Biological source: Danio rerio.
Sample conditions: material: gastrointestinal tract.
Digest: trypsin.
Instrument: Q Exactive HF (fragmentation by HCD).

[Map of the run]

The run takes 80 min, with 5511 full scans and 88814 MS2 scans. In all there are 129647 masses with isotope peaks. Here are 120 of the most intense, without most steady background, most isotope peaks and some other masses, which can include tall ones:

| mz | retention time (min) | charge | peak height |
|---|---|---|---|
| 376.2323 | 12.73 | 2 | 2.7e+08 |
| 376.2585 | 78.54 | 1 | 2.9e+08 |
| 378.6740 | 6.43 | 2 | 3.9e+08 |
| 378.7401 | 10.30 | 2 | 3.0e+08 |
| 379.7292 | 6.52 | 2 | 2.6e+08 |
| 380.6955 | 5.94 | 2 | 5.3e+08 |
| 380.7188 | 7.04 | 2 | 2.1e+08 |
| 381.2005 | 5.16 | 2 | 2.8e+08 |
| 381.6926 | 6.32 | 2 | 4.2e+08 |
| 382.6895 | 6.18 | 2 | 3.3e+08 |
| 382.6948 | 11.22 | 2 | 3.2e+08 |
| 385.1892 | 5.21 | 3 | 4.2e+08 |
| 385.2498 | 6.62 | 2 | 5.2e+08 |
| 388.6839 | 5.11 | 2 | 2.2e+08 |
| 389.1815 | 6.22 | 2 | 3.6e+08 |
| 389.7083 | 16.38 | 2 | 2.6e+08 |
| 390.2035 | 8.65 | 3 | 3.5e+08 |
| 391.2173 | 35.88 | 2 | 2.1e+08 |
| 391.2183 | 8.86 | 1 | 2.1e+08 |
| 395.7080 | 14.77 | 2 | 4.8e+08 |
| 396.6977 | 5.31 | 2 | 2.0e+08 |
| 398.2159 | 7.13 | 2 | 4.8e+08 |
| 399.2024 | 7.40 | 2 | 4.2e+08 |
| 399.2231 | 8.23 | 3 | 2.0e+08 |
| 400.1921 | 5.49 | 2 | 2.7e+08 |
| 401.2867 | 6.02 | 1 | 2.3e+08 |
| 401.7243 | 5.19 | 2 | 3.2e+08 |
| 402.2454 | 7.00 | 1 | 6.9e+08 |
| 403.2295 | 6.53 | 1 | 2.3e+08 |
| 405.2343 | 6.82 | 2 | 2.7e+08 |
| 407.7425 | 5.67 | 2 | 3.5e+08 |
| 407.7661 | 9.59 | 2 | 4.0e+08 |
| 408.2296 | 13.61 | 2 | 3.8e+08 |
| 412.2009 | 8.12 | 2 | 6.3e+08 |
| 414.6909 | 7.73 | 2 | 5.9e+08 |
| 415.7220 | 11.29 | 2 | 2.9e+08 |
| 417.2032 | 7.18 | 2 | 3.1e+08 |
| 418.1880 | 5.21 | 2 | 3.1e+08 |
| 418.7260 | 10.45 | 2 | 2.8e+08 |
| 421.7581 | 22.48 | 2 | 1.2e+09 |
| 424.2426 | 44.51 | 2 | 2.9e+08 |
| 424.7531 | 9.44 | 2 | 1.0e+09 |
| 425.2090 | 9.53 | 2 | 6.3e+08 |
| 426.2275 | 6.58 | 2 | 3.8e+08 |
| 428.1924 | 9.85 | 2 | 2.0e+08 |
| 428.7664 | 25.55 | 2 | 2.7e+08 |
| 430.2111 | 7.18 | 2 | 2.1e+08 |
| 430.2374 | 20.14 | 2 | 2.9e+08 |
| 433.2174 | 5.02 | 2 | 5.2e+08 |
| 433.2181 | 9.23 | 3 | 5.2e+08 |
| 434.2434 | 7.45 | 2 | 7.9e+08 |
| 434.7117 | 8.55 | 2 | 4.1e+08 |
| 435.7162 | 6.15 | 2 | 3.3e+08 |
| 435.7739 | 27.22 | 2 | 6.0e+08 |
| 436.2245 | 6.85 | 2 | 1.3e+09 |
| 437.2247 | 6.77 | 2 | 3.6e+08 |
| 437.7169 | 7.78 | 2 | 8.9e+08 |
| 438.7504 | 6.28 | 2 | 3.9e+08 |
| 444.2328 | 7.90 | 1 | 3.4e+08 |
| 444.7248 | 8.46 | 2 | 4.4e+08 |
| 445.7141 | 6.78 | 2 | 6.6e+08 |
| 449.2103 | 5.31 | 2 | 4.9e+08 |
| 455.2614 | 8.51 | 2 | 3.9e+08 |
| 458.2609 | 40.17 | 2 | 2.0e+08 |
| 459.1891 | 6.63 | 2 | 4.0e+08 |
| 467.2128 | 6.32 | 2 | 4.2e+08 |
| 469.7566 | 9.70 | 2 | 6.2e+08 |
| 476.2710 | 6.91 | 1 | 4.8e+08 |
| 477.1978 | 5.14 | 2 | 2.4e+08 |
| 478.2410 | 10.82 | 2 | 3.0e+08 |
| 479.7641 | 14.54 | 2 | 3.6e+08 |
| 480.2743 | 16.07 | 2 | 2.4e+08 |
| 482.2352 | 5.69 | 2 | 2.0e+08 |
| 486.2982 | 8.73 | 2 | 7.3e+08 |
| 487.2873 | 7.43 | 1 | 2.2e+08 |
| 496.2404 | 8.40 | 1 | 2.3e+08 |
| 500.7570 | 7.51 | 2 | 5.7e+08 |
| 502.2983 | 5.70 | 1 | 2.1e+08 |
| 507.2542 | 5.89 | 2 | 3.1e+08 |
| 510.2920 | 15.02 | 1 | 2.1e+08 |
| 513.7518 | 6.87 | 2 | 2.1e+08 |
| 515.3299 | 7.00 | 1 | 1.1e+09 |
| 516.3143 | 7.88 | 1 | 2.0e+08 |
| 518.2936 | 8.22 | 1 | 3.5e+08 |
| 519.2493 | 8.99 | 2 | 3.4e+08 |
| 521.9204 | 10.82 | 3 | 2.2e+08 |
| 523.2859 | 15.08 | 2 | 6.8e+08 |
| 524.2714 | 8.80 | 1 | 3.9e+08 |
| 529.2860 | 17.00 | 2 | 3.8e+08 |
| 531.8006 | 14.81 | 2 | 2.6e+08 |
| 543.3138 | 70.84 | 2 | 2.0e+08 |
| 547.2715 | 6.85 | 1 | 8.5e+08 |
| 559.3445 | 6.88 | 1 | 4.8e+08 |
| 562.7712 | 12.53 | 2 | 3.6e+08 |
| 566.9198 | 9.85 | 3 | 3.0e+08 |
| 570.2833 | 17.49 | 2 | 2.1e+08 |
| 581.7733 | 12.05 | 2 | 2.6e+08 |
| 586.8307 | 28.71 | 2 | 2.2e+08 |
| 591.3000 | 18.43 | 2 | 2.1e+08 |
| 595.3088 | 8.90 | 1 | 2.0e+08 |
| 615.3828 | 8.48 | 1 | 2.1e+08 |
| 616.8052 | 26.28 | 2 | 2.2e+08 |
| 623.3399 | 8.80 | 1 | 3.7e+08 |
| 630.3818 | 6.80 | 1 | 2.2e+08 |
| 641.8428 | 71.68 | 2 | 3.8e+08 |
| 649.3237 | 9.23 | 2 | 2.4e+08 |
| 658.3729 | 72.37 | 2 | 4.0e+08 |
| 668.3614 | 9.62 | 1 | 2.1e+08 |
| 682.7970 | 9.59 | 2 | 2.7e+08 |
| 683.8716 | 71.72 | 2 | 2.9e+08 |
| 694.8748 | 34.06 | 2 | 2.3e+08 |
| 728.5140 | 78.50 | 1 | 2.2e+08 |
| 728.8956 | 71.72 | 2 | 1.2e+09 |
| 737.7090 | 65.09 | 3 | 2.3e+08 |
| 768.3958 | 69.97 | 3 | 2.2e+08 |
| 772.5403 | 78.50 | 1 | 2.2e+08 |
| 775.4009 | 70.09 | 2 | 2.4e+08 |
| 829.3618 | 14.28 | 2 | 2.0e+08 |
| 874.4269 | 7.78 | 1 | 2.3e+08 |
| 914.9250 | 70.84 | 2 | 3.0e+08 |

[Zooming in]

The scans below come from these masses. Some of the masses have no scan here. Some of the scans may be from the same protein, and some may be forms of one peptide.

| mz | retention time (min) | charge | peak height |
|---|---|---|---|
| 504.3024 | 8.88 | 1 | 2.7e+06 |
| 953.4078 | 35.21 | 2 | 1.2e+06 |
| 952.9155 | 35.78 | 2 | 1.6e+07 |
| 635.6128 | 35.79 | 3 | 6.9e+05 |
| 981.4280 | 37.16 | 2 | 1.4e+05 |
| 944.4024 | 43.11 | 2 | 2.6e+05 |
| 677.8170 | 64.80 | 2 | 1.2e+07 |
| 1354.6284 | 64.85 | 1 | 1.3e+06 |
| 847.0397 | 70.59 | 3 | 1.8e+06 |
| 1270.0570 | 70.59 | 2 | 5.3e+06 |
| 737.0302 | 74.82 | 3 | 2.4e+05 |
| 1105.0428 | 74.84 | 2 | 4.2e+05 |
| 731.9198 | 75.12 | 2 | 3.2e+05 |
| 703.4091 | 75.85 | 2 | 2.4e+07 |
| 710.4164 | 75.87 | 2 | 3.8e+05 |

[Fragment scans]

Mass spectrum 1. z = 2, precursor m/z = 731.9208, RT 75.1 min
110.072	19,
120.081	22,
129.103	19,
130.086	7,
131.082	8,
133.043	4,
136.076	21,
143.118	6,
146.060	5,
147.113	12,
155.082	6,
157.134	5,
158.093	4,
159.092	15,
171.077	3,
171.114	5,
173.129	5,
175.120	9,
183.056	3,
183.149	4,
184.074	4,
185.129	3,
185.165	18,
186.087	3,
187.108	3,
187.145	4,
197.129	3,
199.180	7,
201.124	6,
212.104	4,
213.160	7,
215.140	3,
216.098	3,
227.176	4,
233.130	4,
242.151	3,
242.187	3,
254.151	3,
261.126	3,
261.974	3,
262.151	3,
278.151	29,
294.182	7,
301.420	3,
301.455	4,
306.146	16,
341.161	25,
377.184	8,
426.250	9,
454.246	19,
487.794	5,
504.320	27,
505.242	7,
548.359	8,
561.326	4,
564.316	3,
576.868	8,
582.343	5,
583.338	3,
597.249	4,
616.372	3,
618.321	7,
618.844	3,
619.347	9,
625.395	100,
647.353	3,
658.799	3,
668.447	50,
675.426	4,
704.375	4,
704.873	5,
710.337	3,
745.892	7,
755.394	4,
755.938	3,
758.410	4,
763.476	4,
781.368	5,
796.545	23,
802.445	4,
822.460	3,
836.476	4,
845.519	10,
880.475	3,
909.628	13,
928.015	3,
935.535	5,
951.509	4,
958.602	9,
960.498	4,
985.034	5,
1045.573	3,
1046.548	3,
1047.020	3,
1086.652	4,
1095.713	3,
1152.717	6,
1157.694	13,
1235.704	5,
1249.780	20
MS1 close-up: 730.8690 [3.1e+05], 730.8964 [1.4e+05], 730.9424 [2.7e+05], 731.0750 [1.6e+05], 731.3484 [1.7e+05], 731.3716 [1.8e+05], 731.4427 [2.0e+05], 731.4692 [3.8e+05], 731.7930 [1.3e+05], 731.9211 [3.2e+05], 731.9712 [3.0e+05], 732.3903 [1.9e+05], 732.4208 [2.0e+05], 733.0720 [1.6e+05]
Peptide: (cam)-TFAQLILDPIFK [65%]
Protein: Elongation factor 2b (eef2b, Q6P3J5), if the peptide is right
Ions assigned: 120.081 [Imm-F] | 129.103 [y1-H2O] | 130.086 [y1-NH3] | 131.082 [a1] | 147.113 [y1] | 278.151 [a2] | 294.182 [y2] | 306.146 [b2] | 377.184 [b3] | 504.320 [y4] | 505.242 [b4] | 618.321 [b5] | 619.347 [y5] | 845.519 [y7] | 958.602 [y8] | 1086.652 [y9] | 1157.694 [y10]

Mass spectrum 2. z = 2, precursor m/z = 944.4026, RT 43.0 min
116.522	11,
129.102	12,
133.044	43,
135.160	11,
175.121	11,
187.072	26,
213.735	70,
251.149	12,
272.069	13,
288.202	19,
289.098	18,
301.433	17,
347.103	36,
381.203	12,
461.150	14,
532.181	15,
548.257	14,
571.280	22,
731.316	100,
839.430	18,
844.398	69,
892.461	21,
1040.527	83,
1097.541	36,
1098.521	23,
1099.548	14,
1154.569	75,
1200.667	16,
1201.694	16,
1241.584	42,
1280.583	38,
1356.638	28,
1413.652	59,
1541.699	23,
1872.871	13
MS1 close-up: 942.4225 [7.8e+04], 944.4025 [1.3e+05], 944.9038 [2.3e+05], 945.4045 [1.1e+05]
Peptide: DAC(cam)QGDSGGPVIC(cam)N(-nh3)GELR [70%]
Protein: Zgc:92590 isoform X1 (zgc:92590, A0AC58HGA1), if the peptide is right
Ions assigned: 133.044 [Imm-C(cam)] | 175.121 [y1] | 187.072 [b2] | 288.202 [y2] | 289.098 [C(cam)Q internal] | 347.103 [b3] | 461.150 [C(cam)QGD internal] | 532.181 [b5] | 571.280 [y5] | 731.316 [y6] | 844.398 [y7] | 1040.527 [y9] | 1097.541 [y10] | 1154.569 [y11] | 1241.584 [y12] | 1356.638 [y13] | 1413.652 [y14] | 1541.699 [y15]

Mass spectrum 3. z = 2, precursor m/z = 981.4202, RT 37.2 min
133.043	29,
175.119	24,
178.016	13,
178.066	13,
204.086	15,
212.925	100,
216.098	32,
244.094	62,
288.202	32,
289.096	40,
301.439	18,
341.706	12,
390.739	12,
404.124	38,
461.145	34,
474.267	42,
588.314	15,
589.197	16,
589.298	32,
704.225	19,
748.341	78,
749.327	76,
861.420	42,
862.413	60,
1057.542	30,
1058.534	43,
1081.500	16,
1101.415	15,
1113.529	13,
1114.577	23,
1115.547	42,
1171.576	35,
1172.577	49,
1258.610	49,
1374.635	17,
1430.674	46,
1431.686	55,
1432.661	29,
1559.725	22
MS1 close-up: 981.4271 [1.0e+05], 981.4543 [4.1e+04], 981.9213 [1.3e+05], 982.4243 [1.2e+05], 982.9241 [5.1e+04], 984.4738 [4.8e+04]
Peptide: (cam)-DAC(cam)QGDSGGPVIC(cam)NGELR [30%]; D(cam)AC(cam)QGDSGGPVIC(cam)NGELR [10%]
The site of the modification is ambiguous.
Protein: Zgc:92590 isoform X1 (zgc:92590, A0AC58HGA1), if the peptide is right
Ions assigned for the leading candidate: 133.043 [Imm-C(cam)] | 175.119 [y1] | 216.098 [a2] | 244.094 [b2] | 288.202 [y2] | 289.096 [C(cam)Q internal] | 404.124 [b3] | 461.145 [C(cam)QGD internal] | 474.267 [y4] | 588.314 [y5] | 589.197 [b5] | 704.225 [b6] | 748.341 [y6] | 861.420 [y7] | 1057.542 [y9] | 1101.415 [b11] | 1114.577 [y10] | 1171.576 [y11] | 1172.577 [y11 M+1] | 1258.610 [y12] | 1430.674 [y14] | 1431.686 [y14 M+1]

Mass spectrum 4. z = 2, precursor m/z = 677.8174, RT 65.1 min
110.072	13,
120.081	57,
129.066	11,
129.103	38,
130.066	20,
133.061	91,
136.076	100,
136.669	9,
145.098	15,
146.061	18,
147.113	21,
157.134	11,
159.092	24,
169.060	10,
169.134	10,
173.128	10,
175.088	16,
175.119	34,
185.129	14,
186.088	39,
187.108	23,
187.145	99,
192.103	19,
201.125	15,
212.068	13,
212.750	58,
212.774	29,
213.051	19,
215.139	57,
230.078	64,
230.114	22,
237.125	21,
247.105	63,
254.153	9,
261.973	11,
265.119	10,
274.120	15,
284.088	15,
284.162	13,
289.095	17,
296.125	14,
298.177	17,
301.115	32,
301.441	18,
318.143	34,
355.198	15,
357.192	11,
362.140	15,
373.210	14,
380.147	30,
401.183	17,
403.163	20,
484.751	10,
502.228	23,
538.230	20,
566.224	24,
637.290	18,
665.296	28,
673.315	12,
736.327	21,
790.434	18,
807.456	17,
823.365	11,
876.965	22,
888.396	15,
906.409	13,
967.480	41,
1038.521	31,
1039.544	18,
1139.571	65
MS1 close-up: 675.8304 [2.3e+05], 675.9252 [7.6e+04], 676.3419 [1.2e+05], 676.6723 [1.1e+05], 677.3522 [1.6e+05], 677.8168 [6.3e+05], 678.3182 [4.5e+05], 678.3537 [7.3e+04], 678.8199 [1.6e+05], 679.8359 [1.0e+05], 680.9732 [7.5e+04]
Peptide: YTDWVASTIANN [99%]
Protein: Zgc:92590 isoform X1 (zgc:92590, A0AC58HGA1)
Ions assigned: 133.061 [y1] | 136.076 [Imm-Y] | 159.092 [Imm-W] | 230.078 [y2-NH3] | 237.125 [a2] | 247.105 [y2] | 265.119 [b2] | 301.115 [y3-NH3] | 318.143 [y3] | 357.192 [WVA internal] | 362.140 [b3-H2O] | 373.210 [ASTI internal] | 380.147 [b3] | 401.183 [DWV internal] | 403.163 [TDW internal] | 502.228 [TDWV internal] | 538.230 [a4] | 566.224 [b4] | 665.296 [b5] | 673.315 [y7-NH3] | 736.327 [b6] | 823.365 [b7] | 906.409 [b8-H2O]

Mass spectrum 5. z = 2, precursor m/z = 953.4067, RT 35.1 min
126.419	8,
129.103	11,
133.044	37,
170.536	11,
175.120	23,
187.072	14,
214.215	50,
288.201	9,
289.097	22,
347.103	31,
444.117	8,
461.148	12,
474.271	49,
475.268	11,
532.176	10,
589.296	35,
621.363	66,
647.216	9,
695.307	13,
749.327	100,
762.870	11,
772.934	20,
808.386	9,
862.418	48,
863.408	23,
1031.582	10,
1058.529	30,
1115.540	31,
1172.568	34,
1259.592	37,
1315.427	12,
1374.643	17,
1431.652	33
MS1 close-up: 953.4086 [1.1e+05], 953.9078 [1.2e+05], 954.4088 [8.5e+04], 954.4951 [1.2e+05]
Peptide: DAC(cam)QGDSGGPVIC(cam)N(deam)GELR [99%]
Protein: Zgc:92590 isoform X1 (zgc:92590, A0AC58HGA1)
Ions assigned: 133.044 [Imm-C(cam)] | 175.120 [y1] | 187.072 [b2] | 288.201 [y2] | 289.097 [C(cam)Q internal] | 347.103 [b3] | 461.148 [C(cam)QGD internal] | 474.271 [y4] | 532.176 [b5] | 589.296 [y5] | 647.216 [b6] | 749.327 [y6] | 862.418 [y7] | 1058.529 [y9] | 1115.540 [y10] | 1172.568 [y11] | 1259.592 [y12] | 1374.643 [y13] | 1431.652 [y14]

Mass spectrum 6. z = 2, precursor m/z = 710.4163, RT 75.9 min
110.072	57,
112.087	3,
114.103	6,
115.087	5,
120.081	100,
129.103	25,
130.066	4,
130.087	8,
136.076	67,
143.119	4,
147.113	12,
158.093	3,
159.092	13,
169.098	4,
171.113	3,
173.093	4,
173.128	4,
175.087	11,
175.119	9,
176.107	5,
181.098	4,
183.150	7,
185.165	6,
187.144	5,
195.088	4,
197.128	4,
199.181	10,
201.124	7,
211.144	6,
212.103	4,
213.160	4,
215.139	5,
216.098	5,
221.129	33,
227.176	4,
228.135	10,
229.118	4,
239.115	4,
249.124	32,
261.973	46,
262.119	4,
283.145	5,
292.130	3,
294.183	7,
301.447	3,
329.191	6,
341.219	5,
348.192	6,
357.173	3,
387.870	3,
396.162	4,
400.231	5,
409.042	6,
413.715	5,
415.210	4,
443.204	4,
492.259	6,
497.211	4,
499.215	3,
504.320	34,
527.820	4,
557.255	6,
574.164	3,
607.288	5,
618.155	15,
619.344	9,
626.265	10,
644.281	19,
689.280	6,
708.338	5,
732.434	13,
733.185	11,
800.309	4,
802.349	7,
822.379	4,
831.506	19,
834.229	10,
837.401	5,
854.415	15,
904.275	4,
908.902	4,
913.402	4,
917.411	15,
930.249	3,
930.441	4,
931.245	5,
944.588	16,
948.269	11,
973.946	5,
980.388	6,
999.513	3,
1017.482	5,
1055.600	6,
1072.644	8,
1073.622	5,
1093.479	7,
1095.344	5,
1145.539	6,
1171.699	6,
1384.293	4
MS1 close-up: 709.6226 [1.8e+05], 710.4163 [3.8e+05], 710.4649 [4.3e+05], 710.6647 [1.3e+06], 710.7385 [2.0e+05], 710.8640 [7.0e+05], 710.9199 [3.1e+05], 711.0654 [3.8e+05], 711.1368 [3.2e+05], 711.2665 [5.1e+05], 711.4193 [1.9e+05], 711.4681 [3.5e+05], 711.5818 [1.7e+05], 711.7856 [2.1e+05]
Peptide: TFVQLVLDPIFK [99%]
Protein: a variant or close relative of Elongation factor 2b (eef2b, Q6P3J5)
Ions assigned: 120.081 [Imm-F] | 129.103 [y1-H2O] | 130.087 [y1-NH3] | 147.113 [y1] | 221.129 [a2] | 249.124 [b2] | 294.183 [y2] | 341.219 [VQL internal] | 348.192 [b3] | 504.320 [y4] | 527.820 [y9-H2O^2] | 619.344 [y5] | 732.434 [y6] | 831.506 [y7] | 944.588 [y8] | 1072.644 [y9] | 1171.699 [y10]

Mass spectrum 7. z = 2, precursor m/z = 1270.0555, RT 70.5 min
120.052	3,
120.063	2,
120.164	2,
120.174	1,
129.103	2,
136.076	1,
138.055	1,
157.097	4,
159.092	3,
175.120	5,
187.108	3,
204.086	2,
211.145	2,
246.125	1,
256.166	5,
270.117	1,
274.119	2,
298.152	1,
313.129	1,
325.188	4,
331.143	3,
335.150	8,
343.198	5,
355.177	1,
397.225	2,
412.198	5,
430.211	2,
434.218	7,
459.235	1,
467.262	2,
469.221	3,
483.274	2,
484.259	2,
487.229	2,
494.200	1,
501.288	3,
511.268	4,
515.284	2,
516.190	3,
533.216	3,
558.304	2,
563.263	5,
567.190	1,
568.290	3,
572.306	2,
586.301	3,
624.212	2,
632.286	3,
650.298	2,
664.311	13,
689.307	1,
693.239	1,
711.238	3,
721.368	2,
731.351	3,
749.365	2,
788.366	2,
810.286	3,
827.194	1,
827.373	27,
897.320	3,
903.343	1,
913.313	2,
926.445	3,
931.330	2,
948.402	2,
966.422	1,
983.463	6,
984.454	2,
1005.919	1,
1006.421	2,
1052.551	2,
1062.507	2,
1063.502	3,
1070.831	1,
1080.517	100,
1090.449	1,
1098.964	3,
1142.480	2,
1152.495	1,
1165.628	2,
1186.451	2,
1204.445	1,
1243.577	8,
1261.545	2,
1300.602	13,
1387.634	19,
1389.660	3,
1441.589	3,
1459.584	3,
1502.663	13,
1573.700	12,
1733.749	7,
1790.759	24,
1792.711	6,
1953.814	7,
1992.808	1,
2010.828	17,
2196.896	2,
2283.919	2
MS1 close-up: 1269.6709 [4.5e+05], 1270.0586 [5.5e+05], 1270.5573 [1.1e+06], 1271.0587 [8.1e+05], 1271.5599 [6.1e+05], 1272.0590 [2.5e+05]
Peptide: GVVSWGYGC(cam)ADSGYPGVYTEVC(cam)R [99%]
Protein: Zgc:92590 isoform X1 (zgc:92590, A0AC58HGA1)
Ions assigned: 129.103 [a2] | 136.076 [Imm-Y] | 157.097 [b2] | 159.092 [Imm-W] | 175.120 [y1] | 187.108 [VS internal] | 246.125 [SW-CO internal] | 256.166 [b3] | 274.119 [SW internal] | 313.129 [SWG-H2O internal] | 325.188 [b4-H2O] | 331.143 [SWG internal] | 335.150 [y2] | 343.198 [b4] | 430.211 [VSWG internal] | 434.218 [y3] | 511.268 [b5-H2O] | 558.304 [a6] | 563.263 [y4] | 568.290 [b6-H2O] | 586.301 [b6] | 664.311 [y5] | 721.368 [a7] | 731.351 [b7-H2O] | 749.365 [b7] | 788.366 [b8-H2O] | 827.373 [y6] | 926.445 [y7] | 948.402 [b9-H2O] | 966.422 [b9] | 983.463 [y8] | 1005.919 [y18^2] | 1006.421 [y18^2 M+1] | 1062.507 [y9-H2O] | 1063.502 [y9-NH3] | 1080.517 [y9] | 1090.449 [y19-NH3^2] | 1098.964 [y19^2] | 1142.480 [y20^2] | 1243.577 [y10] | 1261.545 [prec-NH3^2] | 1300.602 [y11] | 1387.634 [y12] | 1441.589 [b14-H2O] | 1459.584 [b14] | 1502.663 [y13] | 1573.700 [y14] | 1733.749 [y15] | 1790.759 [y16] | 1953.814 [y17] | 1992.808 [y18-H2O] | 2010.828 [y18] | 2196.896 [y19]

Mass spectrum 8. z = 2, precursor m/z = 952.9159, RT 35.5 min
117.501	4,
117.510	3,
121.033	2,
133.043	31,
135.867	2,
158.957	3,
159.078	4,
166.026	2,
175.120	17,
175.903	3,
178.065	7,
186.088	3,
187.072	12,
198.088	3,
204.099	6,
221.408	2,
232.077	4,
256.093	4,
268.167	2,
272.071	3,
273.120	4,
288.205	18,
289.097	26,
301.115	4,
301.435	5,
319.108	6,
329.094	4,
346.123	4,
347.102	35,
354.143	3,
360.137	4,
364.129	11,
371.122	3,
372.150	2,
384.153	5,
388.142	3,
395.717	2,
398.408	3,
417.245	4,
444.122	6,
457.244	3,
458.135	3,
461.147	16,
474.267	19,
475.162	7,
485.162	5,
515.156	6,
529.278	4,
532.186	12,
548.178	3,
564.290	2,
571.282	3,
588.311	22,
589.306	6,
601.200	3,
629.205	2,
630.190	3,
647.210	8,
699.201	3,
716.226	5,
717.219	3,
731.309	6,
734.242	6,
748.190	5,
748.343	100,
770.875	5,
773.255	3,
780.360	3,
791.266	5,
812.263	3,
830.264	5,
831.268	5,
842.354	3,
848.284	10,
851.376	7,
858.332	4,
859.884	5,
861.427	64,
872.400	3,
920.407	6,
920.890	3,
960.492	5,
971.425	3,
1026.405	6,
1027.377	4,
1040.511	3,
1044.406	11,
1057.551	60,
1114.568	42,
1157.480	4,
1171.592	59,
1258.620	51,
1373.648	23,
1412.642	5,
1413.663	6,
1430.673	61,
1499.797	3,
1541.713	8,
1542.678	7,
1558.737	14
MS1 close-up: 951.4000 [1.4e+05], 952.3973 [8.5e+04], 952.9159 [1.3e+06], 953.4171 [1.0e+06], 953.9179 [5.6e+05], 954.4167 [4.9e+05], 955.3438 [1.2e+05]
Relative to scan 5, this peptide measures about 0.98 Da lighter. Recurring here: scan 5's b2, b3, b5, b6, y1, y2 and y4. Shifted by that mass: scan 5's y5 to 588.311, y6 to 748.343, y7 to 861.427, y9 to 1057.551, y10 to 1114.568.
Peptide: DAC(cam)QGDSGGPVIC(cam)NGELR [99%]
Protein: Zgc:92590 isoform X1 (zgc:92590, A0AC58HGA1)
Ions assigned: 133.043 [Imm-C(cam)] | 159.078 [a2] | 175.120 [y1] | 186.088 [QG internal] | 187.072 [b2] | 232.077 [AC(cam) internal] | 288.205 [y2] | 289.097 [C(cam)Q internal] | 301.115 [QGD internal] | 319.108 [a3] | 329.094 [b3-H2O] | 347.102 [b3] | 360.137 [AC(cam)Q internal] | 417.245 [y3] | 457.244 [y4-NH3] | 458.135 [b4-NH3] | 461.147 [C(cam)QGD internal] | 474.267 [y4] | 475.162 [b4] | 515.156 [b5-NH3] | 529.278 [y9^2] | 532.186 [b5] | 571.282 [y5-NH3] | 588.311 [y5] | 629.205 [b6-H2O] | 630.190 [b6-NH3] | 647.210 [b6] | 716.226 [b7-H2O] | 717.219 [b7-NH3] | 731.309 [y6-NH3] | 734.242 [b7] | 748.343 [y6] | 773.255 [b8-H2O] | 791.266 [b8] | 848.284 [b9] | 851.376 [y16-NH3^2] | 859.884 [y16^2] | 861.427 [y7] | 960.492 [y8] | 1026.405 [b11-H2O] | 1027.377 [b11-NH3] | 1044.406 [b11] | 1057.551 [y9] | 1114.568 [y10] | 1171.592 [y11] | 1258.620 [y12] | 1373.648 [y13] | 1430.673 [y14] | 1541.713 [y15-NH3] | 1558.737 [y15]

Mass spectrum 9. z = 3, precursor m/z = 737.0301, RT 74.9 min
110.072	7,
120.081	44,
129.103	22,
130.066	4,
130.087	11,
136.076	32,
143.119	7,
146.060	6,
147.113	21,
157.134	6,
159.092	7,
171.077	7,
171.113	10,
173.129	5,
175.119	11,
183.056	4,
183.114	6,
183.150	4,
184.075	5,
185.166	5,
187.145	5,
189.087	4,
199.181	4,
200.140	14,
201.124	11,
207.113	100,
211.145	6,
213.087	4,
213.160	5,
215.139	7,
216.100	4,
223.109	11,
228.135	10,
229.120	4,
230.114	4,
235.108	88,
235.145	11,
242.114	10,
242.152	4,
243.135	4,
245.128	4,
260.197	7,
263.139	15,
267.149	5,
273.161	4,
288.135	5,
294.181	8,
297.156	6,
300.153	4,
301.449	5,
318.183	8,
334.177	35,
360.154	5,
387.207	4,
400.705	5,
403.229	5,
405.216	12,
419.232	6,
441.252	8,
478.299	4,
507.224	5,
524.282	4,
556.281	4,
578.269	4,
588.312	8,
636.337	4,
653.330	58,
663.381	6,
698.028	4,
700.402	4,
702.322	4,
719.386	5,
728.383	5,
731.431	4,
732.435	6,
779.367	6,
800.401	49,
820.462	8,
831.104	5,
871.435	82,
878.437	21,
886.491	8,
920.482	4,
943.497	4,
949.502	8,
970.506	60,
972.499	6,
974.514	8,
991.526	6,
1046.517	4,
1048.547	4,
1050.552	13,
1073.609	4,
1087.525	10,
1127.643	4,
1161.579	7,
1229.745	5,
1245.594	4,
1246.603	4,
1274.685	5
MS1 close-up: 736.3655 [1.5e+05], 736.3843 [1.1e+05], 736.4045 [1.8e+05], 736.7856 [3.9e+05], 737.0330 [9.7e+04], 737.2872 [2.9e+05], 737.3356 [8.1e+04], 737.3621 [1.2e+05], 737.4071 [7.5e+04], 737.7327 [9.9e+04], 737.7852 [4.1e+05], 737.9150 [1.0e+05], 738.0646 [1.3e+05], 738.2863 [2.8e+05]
Peptide: STAISMYYELTENDLAFIK [90%]
Protein: Elongation factor 2b (eef2b, Q6P3J5)
Ions assigned: 120.081 [Imm-F] | 129.103 [y1-H2O] | 130.087 [y1-NH3] | 136.076 [Imm-Y] | 147.113 [y1] | 171.077 [b2-H2O] | 189.087 [b2] | 242.114 [b3-H2O] | 260.197 [y2] | 478.299 [y4] | 728.383 [y12^2] | 820.462 [y7] | 949.502 [y8] | 1050.552 [y9]
Looks chimeric with: LGEHNIDVLEGNEQFINAAK [z=3] - 171.113 [b2] | 403.229 [y4] | 663.381 [y6] | 779.367 [b7] | 878.437 [b8] | 920.482 [y8] | 991.526 [b9]

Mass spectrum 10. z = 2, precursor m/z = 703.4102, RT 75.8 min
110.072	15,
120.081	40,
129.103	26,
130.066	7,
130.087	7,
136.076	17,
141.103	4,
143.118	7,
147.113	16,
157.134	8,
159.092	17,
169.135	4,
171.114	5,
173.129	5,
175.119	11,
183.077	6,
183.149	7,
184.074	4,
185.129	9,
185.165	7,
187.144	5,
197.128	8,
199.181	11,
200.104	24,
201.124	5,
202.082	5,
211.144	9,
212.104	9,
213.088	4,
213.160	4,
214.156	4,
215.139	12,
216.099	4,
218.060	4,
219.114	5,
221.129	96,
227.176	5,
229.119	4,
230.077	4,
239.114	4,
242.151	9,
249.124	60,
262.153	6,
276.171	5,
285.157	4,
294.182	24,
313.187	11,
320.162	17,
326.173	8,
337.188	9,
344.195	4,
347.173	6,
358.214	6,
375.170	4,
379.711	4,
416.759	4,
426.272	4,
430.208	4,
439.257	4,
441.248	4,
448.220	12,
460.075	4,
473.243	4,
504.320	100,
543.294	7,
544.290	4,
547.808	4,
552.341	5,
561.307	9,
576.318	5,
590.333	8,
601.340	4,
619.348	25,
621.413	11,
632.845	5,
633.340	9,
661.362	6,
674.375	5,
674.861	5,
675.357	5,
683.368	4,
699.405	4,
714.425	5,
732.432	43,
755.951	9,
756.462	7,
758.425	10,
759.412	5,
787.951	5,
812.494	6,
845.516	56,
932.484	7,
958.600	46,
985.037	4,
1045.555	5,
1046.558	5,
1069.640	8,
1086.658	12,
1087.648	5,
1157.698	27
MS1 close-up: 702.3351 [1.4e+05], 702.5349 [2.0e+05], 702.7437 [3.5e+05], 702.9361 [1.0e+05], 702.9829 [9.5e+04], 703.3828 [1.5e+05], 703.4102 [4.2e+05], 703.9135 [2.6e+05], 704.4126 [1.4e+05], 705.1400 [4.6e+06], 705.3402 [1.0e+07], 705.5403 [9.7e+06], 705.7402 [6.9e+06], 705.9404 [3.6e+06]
Peptide: TFAQLILDPIFK [99%]
Protein: Elongation factor 2b (eef2b, Q6P3J5)
Ions assigned: 120.081 [Imm-F] | 129.103 [y1-H2O] | 130.087 [y1-NH3] | 147.113 [y1] | 183.149 [PI-CO internal] | 199.181 [LI-CO internal] | 200.104 [AQ internal] | 201.124 [LD-CO internal] | 211.144 [PI internal] | 213.088 [DP internal] | 214.156 [QL-CO internal] | 219.114 [FA internal] | 221.129 [a2] | 227.176 [LI internal] | 229.119 [LD internal] | 242.151 [QL internal] | 249.124 [b2] | 276.171 [y2-H2O] | 294.182 [y2] | 313.187 [AQL internal] | 320.162 [b3] | 326.173 [LDP internal] | 347.173 [FAQ internal] | 358.214 [PIF internal] | 426.272 [AQLI internal] | 430.208 [b4-H2O] | 439.257 [ILDP internal] | 448.220 [b4] | 473.243 [DPIF internal] | 504.320 [y4] | 543.294 [b5-H2O] | 561.307 [b5] | 601.340 [y5-H2O] | 619.348 [y5] | 714.425 [y6-H2O] | 732.432 [y6] | 845.516 [y7] | 958.600 [y8] | 1069.640 [y9-NH3] | 1086.658 [y9] | 1157.698 [y10]

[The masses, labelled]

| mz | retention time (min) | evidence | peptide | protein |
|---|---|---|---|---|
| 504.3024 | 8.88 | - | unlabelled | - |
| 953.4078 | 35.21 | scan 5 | DAC(cam)QGDSGGPVIC(cam)N(deam)GELR | Zgc:92590 isoform X1 (A0AC58HGA1) |
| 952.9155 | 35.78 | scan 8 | DAC(cam)QGDSGGPVIC(cam)NGELR | Zgc:92590 isoform X1 (A0AC58HGA1) |
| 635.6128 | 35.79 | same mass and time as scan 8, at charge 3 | DAC(cam)QGDSGGPVIC(cam)NGELR | Zgc:92590 isoform X1 (A0AC58HGA1) |
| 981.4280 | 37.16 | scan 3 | (cam)-DAC(cam)QGDSGGPVIC(cam)NGELR (only a guess) | Zgc:92590 isoform X1 (A0AC58HGA1), if the peptide is right |
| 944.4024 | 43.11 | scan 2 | DAC(cam)QGDSGGPVIC(cam)N(-nh3)GELR (uncertain) | Zgc:92590 isoform X1 (A0AC58HGA1), if the peptide is right |
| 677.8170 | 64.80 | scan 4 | YTDWVASTIANN | Zgc:92590 isoform X1 (A0AC58HGA1) |
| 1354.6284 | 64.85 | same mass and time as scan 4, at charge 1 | YTDWVASTIANN | Zgc:92590 isoform X1 (A0AC58HGA1) |
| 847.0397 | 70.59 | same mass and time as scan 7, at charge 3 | GVVSWGYGC(cam)ADSGYPGVYTEVC(cam)R | Zgc:92590 isoform X1 (A0AC58HGA1) |
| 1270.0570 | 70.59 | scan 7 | GVVSWGYGC(cam)ADSGYPGVYTEVC(cam)R | Zgc:92590 isoform X1 (A0AC58HGA1) |
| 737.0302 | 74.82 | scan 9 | STAISMYYELTENDLAFIK | eef2b |
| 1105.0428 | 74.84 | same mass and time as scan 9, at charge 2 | STAISMYYELTENDLAFIK | eef2b |
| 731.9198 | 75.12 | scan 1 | (cam)-TFAQLILDPIFK (uncertain) | eef2b, if the peptide is right |
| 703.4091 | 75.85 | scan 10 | TFAQLILDPIFK | eef2b |
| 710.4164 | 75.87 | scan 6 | TFVQLVLDPIFK | a variant or close relative of eef2b |

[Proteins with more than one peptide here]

- Scans 4, 5, 7 and 8: 3 peptides of Zgc:92590 isoform X1 (zgc:92590, A0AC58HGA1). These scans cover residues 195-247 of its 247 residues. Scans 2 and 3 may belong here too.
- Scans 6, 9 and 10: 3 peptides of Elongation factor 2b (eef2b, Q6P3J5) or of its close relatives. Scan 1 may belong here too.